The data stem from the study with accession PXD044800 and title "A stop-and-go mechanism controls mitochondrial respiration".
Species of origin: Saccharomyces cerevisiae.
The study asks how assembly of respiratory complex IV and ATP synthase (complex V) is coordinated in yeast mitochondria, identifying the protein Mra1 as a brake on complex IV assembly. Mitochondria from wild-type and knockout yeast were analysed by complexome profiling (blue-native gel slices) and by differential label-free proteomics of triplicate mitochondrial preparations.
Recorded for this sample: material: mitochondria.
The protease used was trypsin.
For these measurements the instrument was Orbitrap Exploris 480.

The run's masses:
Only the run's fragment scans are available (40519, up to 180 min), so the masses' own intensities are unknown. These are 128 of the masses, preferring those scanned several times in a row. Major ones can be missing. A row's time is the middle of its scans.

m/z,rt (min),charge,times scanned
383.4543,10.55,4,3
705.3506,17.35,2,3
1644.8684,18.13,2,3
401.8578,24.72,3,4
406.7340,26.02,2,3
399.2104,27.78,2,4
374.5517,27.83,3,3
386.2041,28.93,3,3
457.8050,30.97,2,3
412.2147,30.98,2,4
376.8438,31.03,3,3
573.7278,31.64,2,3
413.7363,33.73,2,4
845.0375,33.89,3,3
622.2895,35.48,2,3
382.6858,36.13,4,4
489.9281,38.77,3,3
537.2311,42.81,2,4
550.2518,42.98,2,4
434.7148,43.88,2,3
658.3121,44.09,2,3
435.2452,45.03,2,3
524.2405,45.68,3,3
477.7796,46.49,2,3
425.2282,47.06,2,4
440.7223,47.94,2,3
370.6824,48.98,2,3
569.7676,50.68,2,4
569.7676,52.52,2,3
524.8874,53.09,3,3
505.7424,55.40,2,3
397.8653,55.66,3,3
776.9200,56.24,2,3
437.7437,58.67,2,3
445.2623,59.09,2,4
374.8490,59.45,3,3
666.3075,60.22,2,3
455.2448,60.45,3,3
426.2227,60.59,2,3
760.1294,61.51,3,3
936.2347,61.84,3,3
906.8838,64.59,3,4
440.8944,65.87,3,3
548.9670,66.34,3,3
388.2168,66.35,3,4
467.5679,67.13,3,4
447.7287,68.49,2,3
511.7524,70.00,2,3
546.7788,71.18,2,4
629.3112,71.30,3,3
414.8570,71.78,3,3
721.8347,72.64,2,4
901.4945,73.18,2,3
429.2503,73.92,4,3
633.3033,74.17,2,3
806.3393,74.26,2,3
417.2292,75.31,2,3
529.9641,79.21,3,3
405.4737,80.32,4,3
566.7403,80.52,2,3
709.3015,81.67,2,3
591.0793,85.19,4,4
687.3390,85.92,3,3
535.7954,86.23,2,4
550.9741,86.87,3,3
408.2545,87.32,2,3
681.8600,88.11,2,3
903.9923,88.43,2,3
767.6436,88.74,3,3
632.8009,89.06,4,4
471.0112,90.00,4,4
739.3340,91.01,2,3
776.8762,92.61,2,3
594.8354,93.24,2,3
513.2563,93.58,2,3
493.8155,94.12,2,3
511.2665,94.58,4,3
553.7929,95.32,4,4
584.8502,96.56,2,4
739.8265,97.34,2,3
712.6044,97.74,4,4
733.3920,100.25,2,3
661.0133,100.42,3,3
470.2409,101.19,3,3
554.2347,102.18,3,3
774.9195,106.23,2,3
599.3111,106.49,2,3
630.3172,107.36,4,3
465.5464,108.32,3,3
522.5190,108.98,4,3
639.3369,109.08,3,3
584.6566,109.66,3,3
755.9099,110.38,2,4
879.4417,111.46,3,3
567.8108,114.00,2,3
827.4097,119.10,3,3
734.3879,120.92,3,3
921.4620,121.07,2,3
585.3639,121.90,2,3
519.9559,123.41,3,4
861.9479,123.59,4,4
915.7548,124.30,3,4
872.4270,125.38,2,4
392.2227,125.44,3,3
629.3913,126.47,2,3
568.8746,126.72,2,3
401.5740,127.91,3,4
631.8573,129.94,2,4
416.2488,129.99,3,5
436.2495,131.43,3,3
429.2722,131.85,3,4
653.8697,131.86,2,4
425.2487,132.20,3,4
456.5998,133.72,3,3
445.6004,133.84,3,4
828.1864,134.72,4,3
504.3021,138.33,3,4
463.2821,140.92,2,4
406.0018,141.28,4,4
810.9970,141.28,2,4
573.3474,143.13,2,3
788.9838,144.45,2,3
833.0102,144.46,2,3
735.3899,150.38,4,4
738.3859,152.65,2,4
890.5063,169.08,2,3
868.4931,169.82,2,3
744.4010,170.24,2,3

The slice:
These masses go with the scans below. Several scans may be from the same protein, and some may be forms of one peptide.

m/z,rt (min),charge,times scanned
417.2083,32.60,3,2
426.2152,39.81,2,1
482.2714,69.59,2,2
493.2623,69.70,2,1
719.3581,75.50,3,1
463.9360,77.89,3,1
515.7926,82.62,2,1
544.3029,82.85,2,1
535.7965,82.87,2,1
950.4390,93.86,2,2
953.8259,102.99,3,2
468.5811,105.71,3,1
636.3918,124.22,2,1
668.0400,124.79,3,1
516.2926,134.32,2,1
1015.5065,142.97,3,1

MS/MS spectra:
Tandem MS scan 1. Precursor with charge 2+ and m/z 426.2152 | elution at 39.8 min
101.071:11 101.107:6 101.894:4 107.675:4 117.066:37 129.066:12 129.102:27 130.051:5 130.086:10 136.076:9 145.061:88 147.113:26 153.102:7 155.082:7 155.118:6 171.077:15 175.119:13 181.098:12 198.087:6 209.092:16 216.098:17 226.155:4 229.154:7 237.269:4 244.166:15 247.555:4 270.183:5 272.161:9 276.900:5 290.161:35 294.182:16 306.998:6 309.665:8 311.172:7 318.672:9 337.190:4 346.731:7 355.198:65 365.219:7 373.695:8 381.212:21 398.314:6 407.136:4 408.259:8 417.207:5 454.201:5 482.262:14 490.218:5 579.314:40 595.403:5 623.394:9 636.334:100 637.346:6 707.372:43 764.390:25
Matches: {"SGAGPTSFK": "99%"}
Peaks accounted for: 636.334 (y6+), 145.061 (b2+), 707.372 (y7+), 579.314 (y5+), 117.066 (a2+), 290.161 (y5++), 129.102 (y1-H2O+), 147.113 (y1+), 764.390 (y8+), 381.212 (y3+), 216.098 (b3+), 294.182 (y2+), 482.262 (y4+), 129.066 (int. GA), 101.071 (int. GA-CO), 130.086 (y1-NH3+), 318.672 (y6++), 309.665 (y6-H2O++), 373.695 (y8-H2O++), 155.082 (int. GP), 198.087 (b3-H2O+), 101.107 (immonium K), 417.207 (parent-H2O++)

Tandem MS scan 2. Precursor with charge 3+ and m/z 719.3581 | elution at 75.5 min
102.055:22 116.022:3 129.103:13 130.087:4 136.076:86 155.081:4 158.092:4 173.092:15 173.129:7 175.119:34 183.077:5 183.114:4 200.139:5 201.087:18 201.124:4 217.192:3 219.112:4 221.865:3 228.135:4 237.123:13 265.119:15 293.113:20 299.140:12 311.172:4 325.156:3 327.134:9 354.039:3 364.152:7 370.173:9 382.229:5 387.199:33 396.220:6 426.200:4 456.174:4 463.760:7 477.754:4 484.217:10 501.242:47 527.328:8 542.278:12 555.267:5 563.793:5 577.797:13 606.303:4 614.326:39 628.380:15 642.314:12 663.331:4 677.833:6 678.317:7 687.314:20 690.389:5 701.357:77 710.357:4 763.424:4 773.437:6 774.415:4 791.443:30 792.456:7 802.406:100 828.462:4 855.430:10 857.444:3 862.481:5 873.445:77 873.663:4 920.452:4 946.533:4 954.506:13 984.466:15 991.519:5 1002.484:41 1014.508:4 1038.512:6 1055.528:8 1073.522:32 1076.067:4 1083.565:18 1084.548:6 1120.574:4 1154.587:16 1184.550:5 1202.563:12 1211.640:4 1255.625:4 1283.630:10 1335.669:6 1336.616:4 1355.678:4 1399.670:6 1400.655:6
Matches: {"KKGNVTYYEAEATSINPDR": "99%"}
Peaks accounted for: 802.406 (y7+), 136.076 (immonium Y), 701.357 (y6+), 873.445 (y8+), 501.242 (y4+), 1002.484 (y9+), 614.326 (y5+), 175.119 (y1+), 387.199 (y3+), 1073.522 (y10+), 791.443 (b7+), 102.055 (immonium E), 293.113 (int. YE), 201.087 (int. EA), 1154.587 (b10+), 984.466 (y9-H2O+), 173.092 (int. AT), 628.380 (b6+), 265.119 (int. TY), 237.123 (int. TY-CO), 954.506 (b8+), 577.797 (b10++), 129.103 (b2++), 542.278 (b9++), 1202.563 (y11+), 299.140 (int. YY-CO), 642.314 (b11++), 855.430 (y8-H2O+), 484.217 (y4-NH3+), 1283.630 (b11+), 370.173 (y3-NH3+), 327.134 (int. YY), 527.328 (b5+), 173.129 (int. VT-CO), 364.152 (int. YEA), 396.220 (b7++), 773.437 (b7-H2O+), 677.833 (b12++), 183.077 (int. EA-H2O), 1184.550 (y11-H2O+), 200.139 (int. IN-CO), 456.174 (int. YYE), 477.754 (b8++), 228.135 (int. IN), 155.081 (int. AT-H2O), 183.114 (int. VT-H2O), 1255.625 (a11+), 158.092 (y1-NH3+), 774.415 (b7-NH3+), 201.124 (int. VT)

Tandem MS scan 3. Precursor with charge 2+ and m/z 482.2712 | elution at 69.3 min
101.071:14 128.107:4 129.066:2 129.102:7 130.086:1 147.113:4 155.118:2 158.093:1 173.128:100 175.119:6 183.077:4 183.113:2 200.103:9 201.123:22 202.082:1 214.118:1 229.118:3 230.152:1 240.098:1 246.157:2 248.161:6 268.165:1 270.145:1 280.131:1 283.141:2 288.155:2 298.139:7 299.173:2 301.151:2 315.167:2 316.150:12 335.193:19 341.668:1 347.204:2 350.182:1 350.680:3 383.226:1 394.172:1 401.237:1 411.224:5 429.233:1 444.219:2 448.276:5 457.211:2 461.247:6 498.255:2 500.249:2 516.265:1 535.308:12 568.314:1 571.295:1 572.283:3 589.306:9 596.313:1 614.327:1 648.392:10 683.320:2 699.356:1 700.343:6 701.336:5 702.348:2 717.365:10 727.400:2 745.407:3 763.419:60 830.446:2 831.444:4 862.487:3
Matches: {"TVDLSISTK": "99%"}
Peaks accounted for: 173.128 (a2+), 763.419 (y7+), 201.123 (b2+), 335.193 (y3+), 316.150 (b3+), 535.308 (y5+), 648.392 (y6+), 298.139 (b3-H2O+), 129.102 (y1-H2O+), 248.161 (y2+), 448.276 (y4+), 411.224 (b4-H2O+), 147.113 (y1+), 862.487 (y8+), 229.118 (int. DL), 745.407 (y7-H2O+), 498.255 (b5-H2O+), 288.155 (a3+), 183.113 (b2-H2O+), 429.233 (b4+), 516.265 (b5+), 401.237 (a4+), 130.086 (y1-NH3+), 230.152 (y2-H2O+)
Probable second peptide in the scan: AQVNSLIQQNTAR (3+, m/z 481.60): 175.119 (y1+), 200.103 (b2+), 246.157 (y2+), 299.173 (b3+), 347.204 (y3+), 461.247 (y4+), 500.249 (b5+), 589.306 (y5+), 717.365 (y6+), 830.446 (y7+)

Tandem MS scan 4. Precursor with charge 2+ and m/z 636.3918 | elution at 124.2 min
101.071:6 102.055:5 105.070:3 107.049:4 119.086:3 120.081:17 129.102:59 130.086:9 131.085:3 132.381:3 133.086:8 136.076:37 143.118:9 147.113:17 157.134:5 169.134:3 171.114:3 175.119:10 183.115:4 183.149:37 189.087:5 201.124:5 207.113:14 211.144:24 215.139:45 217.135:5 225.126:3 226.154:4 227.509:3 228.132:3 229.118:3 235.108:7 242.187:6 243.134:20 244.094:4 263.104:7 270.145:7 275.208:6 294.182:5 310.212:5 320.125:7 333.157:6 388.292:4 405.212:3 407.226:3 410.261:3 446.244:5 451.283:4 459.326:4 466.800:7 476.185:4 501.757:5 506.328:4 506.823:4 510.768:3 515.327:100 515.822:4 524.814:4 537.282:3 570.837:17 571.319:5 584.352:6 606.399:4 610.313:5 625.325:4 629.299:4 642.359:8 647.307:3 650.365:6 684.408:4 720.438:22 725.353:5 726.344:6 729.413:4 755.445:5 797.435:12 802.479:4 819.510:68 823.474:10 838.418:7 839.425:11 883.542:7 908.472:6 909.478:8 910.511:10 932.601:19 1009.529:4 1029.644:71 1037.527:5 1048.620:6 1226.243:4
Matches: {"IEPIVNFALKK": "99%"}
Peaks accounted for: 515.327 (y9++), 1029.644 (y9+), 819.510 (y7+), 129.102 (y1-H2O+), 215.139 (a2+), 183.149 (int. PI-CO), 211.144 (int. PI), 720.438 (y6+), 243.134 (b2+), 932.601 (y8+), 120.081 (immonium F), 570.837 (y10-H2O++), 147.113 (y1+), 130.086 (y1-NH3+), 642.359 (int. PIVNFA), 466.800 (y8++), 333.157 (int. NFA), 275.208 (y2+), 242.187 (int. LK), 102.055 (immonium E), 310.212 (int. PIV), 388.292 (y3+), 802.479 (y7-NH3+), 606.399 (y5+), 459.326 (y4+), 410.261 (y7++), 225.126 (b2-H2O+)

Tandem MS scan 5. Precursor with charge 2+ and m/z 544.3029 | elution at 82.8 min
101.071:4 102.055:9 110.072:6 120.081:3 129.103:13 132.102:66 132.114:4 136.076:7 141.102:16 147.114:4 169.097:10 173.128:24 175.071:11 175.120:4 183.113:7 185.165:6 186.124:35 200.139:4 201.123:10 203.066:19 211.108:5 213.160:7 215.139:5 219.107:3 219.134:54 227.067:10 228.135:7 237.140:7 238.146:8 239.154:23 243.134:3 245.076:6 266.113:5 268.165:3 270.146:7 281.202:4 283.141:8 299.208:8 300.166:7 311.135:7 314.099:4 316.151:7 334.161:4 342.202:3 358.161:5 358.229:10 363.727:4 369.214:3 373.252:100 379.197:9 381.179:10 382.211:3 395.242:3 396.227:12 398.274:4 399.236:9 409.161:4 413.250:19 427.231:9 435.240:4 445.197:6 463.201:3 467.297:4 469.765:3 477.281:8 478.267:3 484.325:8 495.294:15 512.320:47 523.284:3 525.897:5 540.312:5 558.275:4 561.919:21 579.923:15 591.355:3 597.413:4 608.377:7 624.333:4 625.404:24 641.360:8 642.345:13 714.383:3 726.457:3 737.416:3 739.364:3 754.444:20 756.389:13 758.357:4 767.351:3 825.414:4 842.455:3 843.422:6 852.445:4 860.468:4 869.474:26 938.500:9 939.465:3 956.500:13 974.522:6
Matches: {"LNK[Carbamidomethyl]VLEDSI": "90%"}
Peaks accounted for: 132.102 (y1+), 219.134 (y2+), 512.320 (b4+), 869.474 (b7+), 625.404 (b5+), 754.444 (b6+), 413.250 (b3+), 495.294 (b4-NH3+), 956.500 (b8+), 396.227 (b3-NH3+), 201.123 (y2-H2O+), 938.500 (b8-H2O+), 399.236 (int. NK[Carbamidomethyl]V), 102.055 (immonium E), 484.325 (a4+), 608.377 (b5-NH3+), 228.135 (b2+), 316.151 (y3-H2O+), 974.522 (y8+), 445.197 (y4-H2O+), 211.108 (b2-NH3+), 358.161 (int. LED), 334.161 (y3+), 398.274 (int. K[Carbamidomethyl]VL), 200.139 (a2+), 597.413 (a5+), 558.275 (y5-H2O+), 435.240 (b7++), 860.468 (y7+), 852.445 (b7-NH3+), 342.202 (int. VLE), 842.455 (y7-H2O+), 726.457 (a6+), 463.201 (y4+), 737.416 (b6-NH3+), 395.242 (b3-H2O+), 369.214 (b6-NH3++)

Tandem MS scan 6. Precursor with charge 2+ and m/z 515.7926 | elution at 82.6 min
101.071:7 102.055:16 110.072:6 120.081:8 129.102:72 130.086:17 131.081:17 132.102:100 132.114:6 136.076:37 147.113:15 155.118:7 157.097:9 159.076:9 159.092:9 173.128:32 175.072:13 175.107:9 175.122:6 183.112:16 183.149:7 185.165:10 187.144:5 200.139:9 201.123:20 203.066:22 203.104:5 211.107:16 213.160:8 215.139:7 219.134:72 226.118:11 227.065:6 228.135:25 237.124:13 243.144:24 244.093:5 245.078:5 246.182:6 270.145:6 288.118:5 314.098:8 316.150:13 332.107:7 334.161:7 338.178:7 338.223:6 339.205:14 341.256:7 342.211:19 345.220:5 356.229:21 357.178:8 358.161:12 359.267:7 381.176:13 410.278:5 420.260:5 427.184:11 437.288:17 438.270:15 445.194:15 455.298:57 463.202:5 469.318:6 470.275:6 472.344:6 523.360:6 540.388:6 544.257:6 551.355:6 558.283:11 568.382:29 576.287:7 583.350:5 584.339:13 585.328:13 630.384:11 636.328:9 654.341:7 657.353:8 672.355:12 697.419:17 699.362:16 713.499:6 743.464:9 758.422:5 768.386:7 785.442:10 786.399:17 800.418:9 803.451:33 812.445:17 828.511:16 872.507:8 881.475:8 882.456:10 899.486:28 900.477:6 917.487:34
Against scan 5, this peptide measures about 57.02 Da lighter. The peaks in common include that scan's b2+, y1+, y2+, y3+ and y4+. Moved by the same mass: scan 5's b3+ to 356.229, b4+ to 455.298, b5+ to 568.382, b6+ to 697.419, b7+ to 812.445.
Matches: {"LNKVLEDSI": "99%"}
Peaks accounted for: 132.102 (y1+), 219.134 (y2+), 455.298 (b4+), 917.487 (y8+), 803.451 (y7+), 568.382 (b5+), 899.486 (b8+), 228.135 (b2+), 243.144 (int. NK), 203.066 (int. DS), 356.229 (b3+), 201.123 (y2-H2O+), 342.211 (int. NKV), 812.445 (b7+), 437.288 (b4-H2O+), 697.419 (b6+), 102.055 (immonium E), 211.107 (b2-NH3+), 438.270 (b4-NH3+), 445.194 (y4-H2O+), 339.205 (b3-NH3+), 316.150 (y3-H2O+), 175.072 (int. DS-CO), 358.161 (int. LED), 882.456 (b8-NH3+), 785.442 (y7-H2O+), 185.165 (int. VL-CO), 200.139 (a2+), 881.475 (b8-H2O+), 314.098 (int. EDS-H2O), 213.160 (int. VL), 332.107 (int. EDS), 576.287 (y5+), 334.161 (y3+), 341.256 (int. KVL), 551.355 (b5-NH3+), 338.223 (b3-H2O+), 540.388 (a5+), 227.065 (int. ED-H2O), 463.202 (y4+), 245.078 (int. ED)

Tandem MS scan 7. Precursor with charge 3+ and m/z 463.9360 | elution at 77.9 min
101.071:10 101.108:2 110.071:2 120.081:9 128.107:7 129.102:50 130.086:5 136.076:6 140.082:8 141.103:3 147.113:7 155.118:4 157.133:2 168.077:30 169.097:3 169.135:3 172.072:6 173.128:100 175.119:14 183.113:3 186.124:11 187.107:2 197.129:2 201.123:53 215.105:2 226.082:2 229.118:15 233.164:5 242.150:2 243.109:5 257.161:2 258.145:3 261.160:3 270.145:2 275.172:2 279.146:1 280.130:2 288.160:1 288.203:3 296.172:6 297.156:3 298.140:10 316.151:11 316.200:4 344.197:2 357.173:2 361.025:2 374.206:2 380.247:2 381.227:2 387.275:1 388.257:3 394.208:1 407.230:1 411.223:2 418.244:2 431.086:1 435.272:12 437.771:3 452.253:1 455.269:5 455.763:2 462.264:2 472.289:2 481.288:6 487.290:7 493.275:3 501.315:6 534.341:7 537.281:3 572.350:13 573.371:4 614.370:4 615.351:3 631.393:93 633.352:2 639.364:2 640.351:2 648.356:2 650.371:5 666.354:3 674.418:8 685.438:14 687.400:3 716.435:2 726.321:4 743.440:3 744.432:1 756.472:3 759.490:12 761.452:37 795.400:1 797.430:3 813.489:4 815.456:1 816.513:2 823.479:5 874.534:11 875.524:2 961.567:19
Compared with scan 3, the neutral mass is about 426.26 Da heavier. Shared peaks include scan 3's b2+, b3+ and y1+. Shifted by that mass: scan 3's y2+ to 674.418 (y5+ here), y3+ to 761.452 (y6+ here), y4+ to 874.534 (y7+ here), y5+ to 961.567 (y8+ here).
Matches: {"TVDLSISTK[Carbamidomethyl]IQK": "90%"}
Peaks accounted for: 173.128 (a2+), 201.123 (b2+), 129.102 (y1-H2O+), 761.452 (y6+), 961.567 (y8+), 316.151 (b3+), 874.534 (y7+), 101.071 (immonium Q), 298.140 (b3-H2O+), 674.418 (y5+), 147.113 (y1+), 487.290 (int. ISTK[Carbamidomethyl]), 481.288 (y8++), 130.086 (y1-NH3+), 573.371 (y4+), 437.771 (y7++), 183.113 (b2-H2O+), 258.145 (y2-NH3+), 743.440 (y6-H2O+), 388.257 (y3+), 381.227 (y6++), 257.161 (y2-H2O+), 374.206 (int. STK[Carbamidomethyl]), 275.172 (y2+), 411.223 (b4-H2O+), 101.108 (immonium K), 744.432 (y6-NH3+)

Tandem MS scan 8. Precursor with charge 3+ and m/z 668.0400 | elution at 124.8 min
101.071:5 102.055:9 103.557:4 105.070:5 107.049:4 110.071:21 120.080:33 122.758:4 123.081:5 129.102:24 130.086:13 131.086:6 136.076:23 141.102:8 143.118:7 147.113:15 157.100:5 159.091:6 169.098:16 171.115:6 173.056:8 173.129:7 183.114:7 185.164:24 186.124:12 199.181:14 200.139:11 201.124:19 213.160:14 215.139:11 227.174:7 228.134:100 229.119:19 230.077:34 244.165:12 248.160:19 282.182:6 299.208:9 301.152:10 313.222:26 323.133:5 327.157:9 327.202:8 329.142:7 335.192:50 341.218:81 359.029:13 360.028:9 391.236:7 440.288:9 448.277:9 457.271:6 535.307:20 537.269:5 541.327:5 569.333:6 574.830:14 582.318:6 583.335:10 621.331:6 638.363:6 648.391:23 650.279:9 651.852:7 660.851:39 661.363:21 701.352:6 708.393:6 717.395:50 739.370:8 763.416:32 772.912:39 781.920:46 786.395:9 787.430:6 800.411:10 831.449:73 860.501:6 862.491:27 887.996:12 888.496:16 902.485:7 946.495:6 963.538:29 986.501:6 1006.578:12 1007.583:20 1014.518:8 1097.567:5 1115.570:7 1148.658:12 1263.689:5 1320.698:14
Relative to scan 3, this peptide measures about 1038.57 Da heavier. The peaks in common include scan 3's y1+, y2+, y3+, y4+, y5+, y6+, y7+ and y8+.
Matches: {"GGLIVELGDK[Carbamidomethyl]TVDLSISTK": "90%"}
Peaks accounted for: 228.134 (b3+), 341.218 (b4+), 831.449 (y15++), 717.395 (y13++), 335.192 (y3+), 781.920 (y14++), 660.851 (y12++), 772.912 (y14-H2O++), 763.416 (y7+), 963.538 (y9+), 862.491 (y8+), 313.222 (a4+), 129.102 (y1-H2O+), 185.164 (int. IV-CO), 648.391 (y6+), 535.307 (y5+), 201.124 (int. TV), 248.160 (y2+), 229.119 (int. VE), 888.496 (y16++ isotope), 147.113 (y1+), 213.160 (int. IV), 574.830 (y10++), 199.181 (int. LI-CO), 1320.698 (y12+), 130.086 (y1-NH3+), 887.996 (y16++), 1148.658 (y10+), 200.139 (a3+), 301.152 (int. DK[Carbamidomethyl]), 102.055 (immonium E), 448.277 (y4+), 440.288 (b5+), 173.056 (int. GD), 183.114 (int. TV-H2O), 173.129 (int. TV-CO), 227.174 (int. LI), 651.852 (y12-H2O++), 569.333 (b6+), 708.393 (y13-H2O++), 946.495 (y9-NH3+), 1263.689 (y11+)

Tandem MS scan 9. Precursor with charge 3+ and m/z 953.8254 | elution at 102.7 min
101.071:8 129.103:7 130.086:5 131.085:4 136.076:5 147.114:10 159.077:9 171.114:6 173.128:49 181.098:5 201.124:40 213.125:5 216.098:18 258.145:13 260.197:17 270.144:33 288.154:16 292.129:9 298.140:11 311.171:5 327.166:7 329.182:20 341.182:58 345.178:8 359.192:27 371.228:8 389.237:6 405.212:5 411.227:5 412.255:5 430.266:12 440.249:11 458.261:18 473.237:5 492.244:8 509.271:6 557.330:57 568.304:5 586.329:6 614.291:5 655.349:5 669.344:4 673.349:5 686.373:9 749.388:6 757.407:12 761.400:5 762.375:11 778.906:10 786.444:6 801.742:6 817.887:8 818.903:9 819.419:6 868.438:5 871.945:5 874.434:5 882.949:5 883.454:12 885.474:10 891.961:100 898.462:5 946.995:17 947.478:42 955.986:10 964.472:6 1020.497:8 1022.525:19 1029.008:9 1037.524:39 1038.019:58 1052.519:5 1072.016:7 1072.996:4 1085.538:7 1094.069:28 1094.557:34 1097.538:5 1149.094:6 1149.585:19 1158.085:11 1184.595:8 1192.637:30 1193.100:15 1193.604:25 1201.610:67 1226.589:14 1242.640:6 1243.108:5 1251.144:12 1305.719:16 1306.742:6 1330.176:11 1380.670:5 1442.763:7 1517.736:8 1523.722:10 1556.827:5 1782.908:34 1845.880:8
Matches: {"SLSAVSQLYQPENHLGLHQAEPAEIK": "99%"}
Peaks accounted for: 891.961 (y16++), 1201.610 (y21++), 1038.019 (y18++ isotope), 341.182 (b4-H2O+), 557.330 (y5+), 173.128 (a2+), 947.478 (y17-NH3++), 201.124 (b2+), 1037.524 (y18++), 1782.908 (y16+), 270.144 (b3-H2O+), 1192.637 (y11+), 1094.069 (y19++), 359.192 (b4+), 1193.604 (y21-NH3++ isotope), 329.182 (int. SQL), 1149.585 (y20-NH3++), 1022.525 (y9+), 216.098 (int. SQ), 458.261 (b5+), 260.197 (y2+), 946.995 (y17-H2O++), 288.154 (b3+), 1305.719 (y12+), 1193.100 (y21-NH3++), 258.145 (int. SAV), 883.454 (y16-NH3++), 1251.144 (y22++), 757.407 (y7+), 430.266 (a5+), 1330.176 (y24++), 440.249 (b5-H2O+), 298.140 (int. AEP), 1158.085 (y20++), 147.114 (y1+), 955.986 (y17++), 885.474 (y8+), 778.906 (y14++), 292.129 (int. YQ), 159.077 (int. SA), 1029.008 (y18-NH3++), 686.373 (y6+), 492.244 (int. SQLY), 101.071 (immonium Q), 345.178 (int. SAVS), 371.228 (y3-H2O+), 1442.763 (y13+), 1085.538 (y19-NH3++), 129.103 (y1-H2O+), 786.444 (b8+), 1242.640 (y22-NH3++), 171.114 (int. AV), 1149.094 (y20-H2O++), 389.237 (y3+), 136.076 (immonium Y), 405.212 (int. QLY), 1556.827 (y14+), 882.949 (y16-H2O++), 655.349 (b7-H2O+), 673.349 (b7+), 568.304 (y10++), 411.227 (int. PAEI), 311.171 (int. SQL-H2O), 868.438 (y8-NH3+), 130.086 (y1-NH3+), 669.344 (y6-NH3+)

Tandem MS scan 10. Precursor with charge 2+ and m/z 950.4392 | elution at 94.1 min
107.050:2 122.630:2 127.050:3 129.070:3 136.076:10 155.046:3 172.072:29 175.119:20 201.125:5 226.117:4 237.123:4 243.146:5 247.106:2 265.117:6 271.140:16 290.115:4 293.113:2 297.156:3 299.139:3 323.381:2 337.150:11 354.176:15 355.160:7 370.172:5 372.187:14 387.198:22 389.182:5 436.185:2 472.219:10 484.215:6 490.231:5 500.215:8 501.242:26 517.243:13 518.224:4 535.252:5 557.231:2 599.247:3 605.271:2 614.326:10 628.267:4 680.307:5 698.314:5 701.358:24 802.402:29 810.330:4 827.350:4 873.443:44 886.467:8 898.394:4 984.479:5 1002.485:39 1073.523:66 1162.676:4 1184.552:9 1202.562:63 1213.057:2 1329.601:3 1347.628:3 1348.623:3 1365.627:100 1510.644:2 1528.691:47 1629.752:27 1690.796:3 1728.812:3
Compared with scan 2, this peptide measures about 256.19 Da lighter. The peaks in common include that scan's y4+, y5+, y6+, y7+, y8+, y9+, y10+ and y11+. Shifted by that mass: scan 2's b5+ to 271.140 (b3+ here), b6+ to 372.187 (b4+ here), b7+ to 535.252 (b5+ here), b8+ to 698.314 (b6+ here), b10+ to 898.394 (b8+ here).
Matches: {"GNVTYYEAEATSINPDR": "99%"}
Peaks accounted for: 1365.627 (y12+), 1073.523 (y10+), 1202.562 (y11+), 1528.691 (y13+), 873.443 (y8+), 1002.485 (y9+), 802.402 (y7+), 172.072 (b2+), 1629.752 (y14+), 501.242 (y4+), 701.358 (y6+), 387.198 (y3+), 175.119 (y1+), 271.140 (b3+), 354.176 (b4-H2O+), 372.187 (b4+), 517.243 (b5-H2O+), 614.326 (y5+), 136.076 (immonium Y), 1184.552 (y11-H2O+), 355.160 (b4-NH3+), 484.215 (y4-NH3+), 265.117 (int. TY), 984.479 (y9-H2O+), 535.252 (b5+), 201.125 (int. VT), 698.314 (b6+), 243.146 (a3+), 370.172 (y3-NH3+), 680.307 (b6-H2O+), 237.123 (int. TY-CO), 810.330 (b7-NH3+), 898.394 (b8+), 827.350 (b7+), 518.224 (b5-NH3+), 155.046 (b2-NH3+), 1348.623 (y12-H2O+ isotope), 1728.812 (y15+), 1347.628 (y12-H2O+), 293.113 (int. YE), 247.106 (int. TY-H2O)

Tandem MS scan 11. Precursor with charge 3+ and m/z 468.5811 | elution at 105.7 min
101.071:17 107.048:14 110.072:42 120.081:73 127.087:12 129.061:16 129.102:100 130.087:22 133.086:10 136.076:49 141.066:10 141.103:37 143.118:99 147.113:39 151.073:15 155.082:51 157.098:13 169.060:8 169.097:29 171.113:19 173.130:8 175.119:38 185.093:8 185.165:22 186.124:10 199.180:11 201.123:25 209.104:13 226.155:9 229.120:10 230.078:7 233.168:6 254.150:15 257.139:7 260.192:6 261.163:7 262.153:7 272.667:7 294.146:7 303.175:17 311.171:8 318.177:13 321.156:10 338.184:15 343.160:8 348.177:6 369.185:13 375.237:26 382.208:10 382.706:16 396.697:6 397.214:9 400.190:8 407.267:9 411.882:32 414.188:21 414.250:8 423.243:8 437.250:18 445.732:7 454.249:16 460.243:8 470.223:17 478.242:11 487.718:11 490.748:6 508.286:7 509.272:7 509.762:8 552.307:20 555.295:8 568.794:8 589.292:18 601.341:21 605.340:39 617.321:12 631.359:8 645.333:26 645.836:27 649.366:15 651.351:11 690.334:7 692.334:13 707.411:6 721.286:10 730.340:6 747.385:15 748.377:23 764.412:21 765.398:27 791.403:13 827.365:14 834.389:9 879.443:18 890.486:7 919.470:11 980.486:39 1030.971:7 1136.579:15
Matches: {"GIPGVTDYGHFLK": "99%"}
Peaks accounted for: 129.102 (y1-H2O+), 143.118 (a2+), 120.081 (immonium F), 136.076 (immonium Y), 110.072 (immonium H), 147.113 (y1+), 980.486 (y8+), 411.882 (y11+++), 130.087 (y1-NH3+), 764.412 (y6+), 601.341 (y5+), 171.113 (b2+), 879.443 (y7+), 470.223 (int. PGVTD), 382.706 (y6++), 747.385 (y6-NH3+), 1136.579 (y10+), 254.150 (int. PGV), 617.321 (y11++), 407.267 (y3+), 568.794 (y10++), 272.667 (y4++), 490.748 (y8++)

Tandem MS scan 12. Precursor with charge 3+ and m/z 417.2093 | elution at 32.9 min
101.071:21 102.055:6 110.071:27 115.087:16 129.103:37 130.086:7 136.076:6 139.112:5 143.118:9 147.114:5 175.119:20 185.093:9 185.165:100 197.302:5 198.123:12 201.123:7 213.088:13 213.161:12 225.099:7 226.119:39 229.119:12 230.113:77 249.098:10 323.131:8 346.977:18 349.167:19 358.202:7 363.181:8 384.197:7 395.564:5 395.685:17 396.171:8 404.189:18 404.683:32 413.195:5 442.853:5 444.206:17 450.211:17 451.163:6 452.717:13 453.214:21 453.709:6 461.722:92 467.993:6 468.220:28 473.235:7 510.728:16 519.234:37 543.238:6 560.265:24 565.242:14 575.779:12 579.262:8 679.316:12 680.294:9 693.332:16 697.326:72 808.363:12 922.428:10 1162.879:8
Matches: {"VIDPQHSDKPN": "99%"}
Peaks accounted for: 185.165 (a2+), 461.722 (y8++), 230.113 (y2+), 697.326 (y6+), 226.119 (int. PQ), 519.234 (y9++), 404.683 (y7-NH3++), 468.220 (int. HSDK), 110.071 (immonium H), 560.265 (y5+), 453.214 (y8-NH3++), 101.071 (immonium Q), 349.167 (y6++), 404.189 (y7-H2O++), 450.211 (int. PQHS), 693.332 (int. PQHSDK), 510.728 (y9-NH3++), 213.088 (y2-NH3+), 452.717 (y8-H2O++), 213.161 (b2+), 229.119 (int. ID), 808.363 (y7-NH3+), 679.316 (y6-H2O+), 575.779 (y10++), 198.123 (int. PQ-CO), 922.428 (y8+), 680.294 (y6-NH3+), 225.099 (int. HS), 201.123 (int. ID-CO), 358.202 (y3+), 473.235 (y4+), 543.238 (y5-NH3+), 413.195 (y7++)

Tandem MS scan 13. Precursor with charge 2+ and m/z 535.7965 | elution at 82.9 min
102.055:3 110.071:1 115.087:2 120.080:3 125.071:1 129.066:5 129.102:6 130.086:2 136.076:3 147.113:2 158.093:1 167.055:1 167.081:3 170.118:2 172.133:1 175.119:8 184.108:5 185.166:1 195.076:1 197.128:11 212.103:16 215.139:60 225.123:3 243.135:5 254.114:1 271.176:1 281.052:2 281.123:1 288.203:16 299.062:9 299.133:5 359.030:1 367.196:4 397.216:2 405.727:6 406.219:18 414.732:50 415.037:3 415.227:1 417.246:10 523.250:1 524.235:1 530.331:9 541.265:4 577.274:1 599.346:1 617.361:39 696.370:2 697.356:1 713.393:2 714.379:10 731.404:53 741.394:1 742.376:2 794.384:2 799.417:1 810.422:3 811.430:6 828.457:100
Matches: {"EIPNSLEIR": "99%"}
Peaks accounted for: 828.457 (y7+), 215.139 (a2+), 731.404 (y6+), 414.732 (y7++), 617.361 (y5+), 406.219 (y7-NH3++), 288.203 (y2+), 212.103 (int. PN), 714.379 (y6-NH3+), 417.246 (y3+), 530.331 (y4+), 175.119 (y1+), 405.727 (y7-H2O++), 811.430 (y7-NH3+), 243.135 (b2+), 184.108 (int. PN-CO), 299.133 (int. PNS), 541.265 (b5+), 102.055 (a1+), 225.123 (b2-H2O+), 713.393 (y6-H2O+), 281.123 (int. PNS-H2O), 523.250 (b5-H2O+), 158.093 (y1-NH3+), 599.346 (y5-H2O+), 524.235 (b5-NH3+), 271.176 (y2-NH3+)

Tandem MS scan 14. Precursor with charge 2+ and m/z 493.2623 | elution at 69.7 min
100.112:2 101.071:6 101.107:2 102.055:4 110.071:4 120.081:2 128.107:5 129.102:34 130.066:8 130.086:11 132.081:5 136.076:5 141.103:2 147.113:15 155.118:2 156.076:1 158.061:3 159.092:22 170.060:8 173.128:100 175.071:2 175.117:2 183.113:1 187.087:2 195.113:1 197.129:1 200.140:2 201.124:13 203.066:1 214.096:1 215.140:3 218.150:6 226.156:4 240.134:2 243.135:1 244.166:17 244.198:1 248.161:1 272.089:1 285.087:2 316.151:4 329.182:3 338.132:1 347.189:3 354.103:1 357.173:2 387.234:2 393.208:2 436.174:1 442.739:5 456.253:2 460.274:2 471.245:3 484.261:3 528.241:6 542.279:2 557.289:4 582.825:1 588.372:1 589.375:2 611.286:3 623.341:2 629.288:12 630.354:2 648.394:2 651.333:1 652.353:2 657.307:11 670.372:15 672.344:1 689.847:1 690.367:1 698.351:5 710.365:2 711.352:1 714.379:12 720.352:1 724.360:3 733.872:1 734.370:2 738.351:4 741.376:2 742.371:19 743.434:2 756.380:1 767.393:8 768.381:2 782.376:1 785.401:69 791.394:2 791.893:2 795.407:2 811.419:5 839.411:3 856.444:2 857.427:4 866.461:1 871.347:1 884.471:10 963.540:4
Compared with scan 3, this peptide measures about 21.98 Da heavier. Shared peaks include that scan's b2+, y1+, y2+ and y6+. Shifted by that mass: that scan's b3+ to 338.132, y7+ to 785.401, y8+ to 884.471.
Matches: {"TVDLSISTK with a sodium ion in place of a proton (+21.982 Da) (unlocalised)": "90%"}
Peaks accounted for: 173.128 (a2+), 785.401 (y7+), 129.102 (y1-H2O+), 147.113 (y1+), 201.124 (b2+), 130.086 (y1-NH3+), 884.471 (y8+), 767.393 (y7-H2O+), 811.419 (a8+), 442.739 (y8++), 484.261 (parent-H2O++), 839.411 (b8+), 101.107 (immonium K), 623.341 (a6+), 768.381 (y7-NH3+), 393.208 (y7++), 648.394 (y6+), 338.132 (b3+), 720.352 (b7-H2O+), 651.333 (b6+), 183.113 (b2-H2O+), 866.461 (y8-H2O+), 248.161 (y2+)

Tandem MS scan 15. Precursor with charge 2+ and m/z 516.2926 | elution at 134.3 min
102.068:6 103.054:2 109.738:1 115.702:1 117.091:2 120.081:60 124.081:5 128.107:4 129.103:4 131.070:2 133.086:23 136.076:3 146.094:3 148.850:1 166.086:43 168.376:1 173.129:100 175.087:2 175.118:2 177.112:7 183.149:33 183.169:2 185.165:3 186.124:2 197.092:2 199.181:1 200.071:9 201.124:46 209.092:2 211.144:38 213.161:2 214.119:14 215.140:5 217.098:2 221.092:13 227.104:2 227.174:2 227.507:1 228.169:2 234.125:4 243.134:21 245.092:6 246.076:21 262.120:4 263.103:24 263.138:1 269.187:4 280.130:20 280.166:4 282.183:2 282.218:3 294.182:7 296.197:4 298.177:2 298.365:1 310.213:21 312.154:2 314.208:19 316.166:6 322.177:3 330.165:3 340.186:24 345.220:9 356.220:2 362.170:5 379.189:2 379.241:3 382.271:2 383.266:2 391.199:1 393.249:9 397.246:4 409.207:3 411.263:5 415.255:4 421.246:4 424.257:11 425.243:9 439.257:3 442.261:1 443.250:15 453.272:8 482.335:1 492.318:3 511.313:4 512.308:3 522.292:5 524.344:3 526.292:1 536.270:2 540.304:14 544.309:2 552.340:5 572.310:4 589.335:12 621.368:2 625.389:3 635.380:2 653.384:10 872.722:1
Matches: {"SIIEPIVNF": "99%"}
Peaks accounted for: 173.129 (a2+), 120.081 (immonium F), 201.124 (b2+), 166.086 (y1+), 211.144 (int. PI), 183.149 (int. PI-CO), 340.186 (int. IEP), 263.103 (y2-NH3+), 310.213 (int. PIV), 243.134 (int. IE), 280.130 (y2+), 314.208 (b3+), 443.250 (b4+), 540.304 (b5+), 214.119 (int. VN), 589.335 (y5+), 424.257 (int. PIVN), 653.384 (b6+), 425.243 (b4-H2O+), 453.272 (int. IIEP), 215.140 (int. IE-CO), 522.292 (b5-H2O+), 362.170 (y3-NH3+), 262.120 (y2-H2O+), 572.310 (y5-NH3+), 415.255 (a4+), 296.197 (b3-H2O+), 439.257 (int. EPIV), 322.177 (int. IEP-H2O), 185.165 (int. IV-CO), 512.308 (a5+), 625.389 (a6+), 635.380 (b6-H2O+), 356.220 (int. IIE), 213.161 (int. IV), 227.174 (int. II), 209.092 (int. EP-H2O), 186.124 (int. VN-CO), 227.104 (int. EP), 199.181 (int. II-CO)

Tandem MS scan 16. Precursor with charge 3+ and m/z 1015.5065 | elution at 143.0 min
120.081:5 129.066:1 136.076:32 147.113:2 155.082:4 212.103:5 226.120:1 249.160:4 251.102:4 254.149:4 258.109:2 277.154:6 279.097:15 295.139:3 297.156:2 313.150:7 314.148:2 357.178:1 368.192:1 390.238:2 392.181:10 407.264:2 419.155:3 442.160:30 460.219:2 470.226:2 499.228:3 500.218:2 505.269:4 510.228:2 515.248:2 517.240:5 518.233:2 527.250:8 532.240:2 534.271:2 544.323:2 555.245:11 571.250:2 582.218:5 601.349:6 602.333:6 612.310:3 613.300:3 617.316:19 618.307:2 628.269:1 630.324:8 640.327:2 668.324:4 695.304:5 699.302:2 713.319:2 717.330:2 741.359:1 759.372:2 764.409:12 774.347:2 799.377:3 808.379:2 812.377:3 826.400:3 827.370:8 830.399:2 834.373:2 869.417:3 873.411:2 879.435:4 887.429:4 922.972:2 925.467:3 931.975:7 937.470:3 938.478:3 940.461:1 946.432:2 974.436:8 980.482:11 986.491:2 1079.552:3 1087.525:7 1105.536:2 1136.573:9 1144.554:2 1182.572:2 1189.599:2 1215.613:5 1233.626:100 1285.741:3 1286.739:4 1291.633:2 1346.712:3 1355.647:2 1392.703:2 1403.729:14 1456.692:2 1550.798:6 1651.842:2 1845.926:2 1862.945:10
Against scan 11, the neutral mass is about 1640.78 Da heavier. The peaks in common include that scan's y1+, y3+, y5+, y6+, y7+, y8+, y10+ and y11++.
Matches: {"YDYLISAVGAEPNTFGIPGVTDYGHFLK": "99%"}
Peaks accounted for: 1233.626 (y11+), 136.076 (immonium Y), 442.160 (b3+), 617.316 (y11++), 279.097 (b2+), 1403.729 (y13+), 764.409 (y6+), 555.245 (b4+), 980.482 (y8+), 392.181 (int. DYL), 1862.945 (y17+), 1136.573 (y10+), 630.324 (int. PNTFGI), 527.250 (a4+), 313.150 (int. PNT), 931.975 (y17++), 277.154 (int. YL), 601.349 (y5+), 1550.798 (y14+), 212.103 (int. PN), 517.240 (int. PNTFG), 120.081 (immonium F), 1215.613 (y11-H2O+), 879.435 (y7+), 668.324 (b5+), 249.160 (int. YL-CO), 505.269 (int. DYLI), 155.082 (int. PG), 251.102 (a2+), 254.149 (int. PGV), 295.139 (int. PNT-H2O), 1346.712 (y12+), 925.467 (b8+), 1079.552 (y9+), 826.400 (b7+), 1651.842 (y15+), 470.226 (int. PGVTD), 147.113 (y1+), 544.323 (y4+), 407.264 (y3+), 390.238 (y3-NH3+), 460.219 (int. PNTF), 922.972 (y17-H2O++), 258.109 (int. GAE), 1845.926 (y17-NH3+), 1182.572 (b11+), 357.178 (int. VGAE), 129.066 (int. GA)

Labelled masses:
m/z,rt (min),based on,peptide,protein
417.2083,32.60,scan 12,VIDPQHSDKPN,NDI1
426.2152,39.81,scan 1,SGAGPTSFK,NDI1
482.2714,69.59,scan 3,TVDLSISTK,ATP5
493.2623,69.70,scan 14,TVDLSISTK with a sodium ion in place of a proton (+21.982 Da) (unlocalised),ATP5
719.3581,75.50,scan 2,KKGNVTYYEAEATSINPDR,NDI1
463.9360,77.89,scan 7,TVDLSISTK[Carbamidomethyl]IQK,ATP5
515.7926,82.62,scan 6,LNKVLEDSI,ATP5
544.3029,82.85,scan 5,LNK[Carbamidomethyl]VLEDSI,ATP5
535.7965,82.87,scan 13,EIPNSLEIR,NDI1
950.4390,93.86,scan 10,GNVTYYEAEATSINPDR,NDI1
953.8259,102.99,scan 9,SLSAVSQLYQPENHLGLHQAEPAEIK,NDI1
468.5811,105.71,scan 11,GIPGVTDYGHFLK,NDI1
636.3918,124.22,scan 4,IEPIVNFALKK,NDI1
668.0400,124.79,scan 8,GGLIVELGDK[Carbamidomethyl]TVDLSISTK,ATP5
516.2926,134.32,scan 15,SIIEPIVNF,NDI1
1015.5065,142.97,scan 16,YDYLISAVGAEPNTFGIPGVTDYGHFLK,NDI1

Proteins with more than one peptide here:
- Scans 1, 2, 4, 9, 10, 11, 12, 13, 15 and 16: 10 peptides of Rotenone-insensitive NADH-ubiquinone oxidoreductase, mitochondrial (NDI1, P32340). These scans cover residues 33-41, 45-55, 106-136 and 143-205 of its 513 residues.
- Scans 3, 5, 6, 7, 8 and 14: 4 peptides of ATP synthase subunit 5, mitochondrial (ATP5, P09457). These scans cover residues 182-212 of its 212 residues.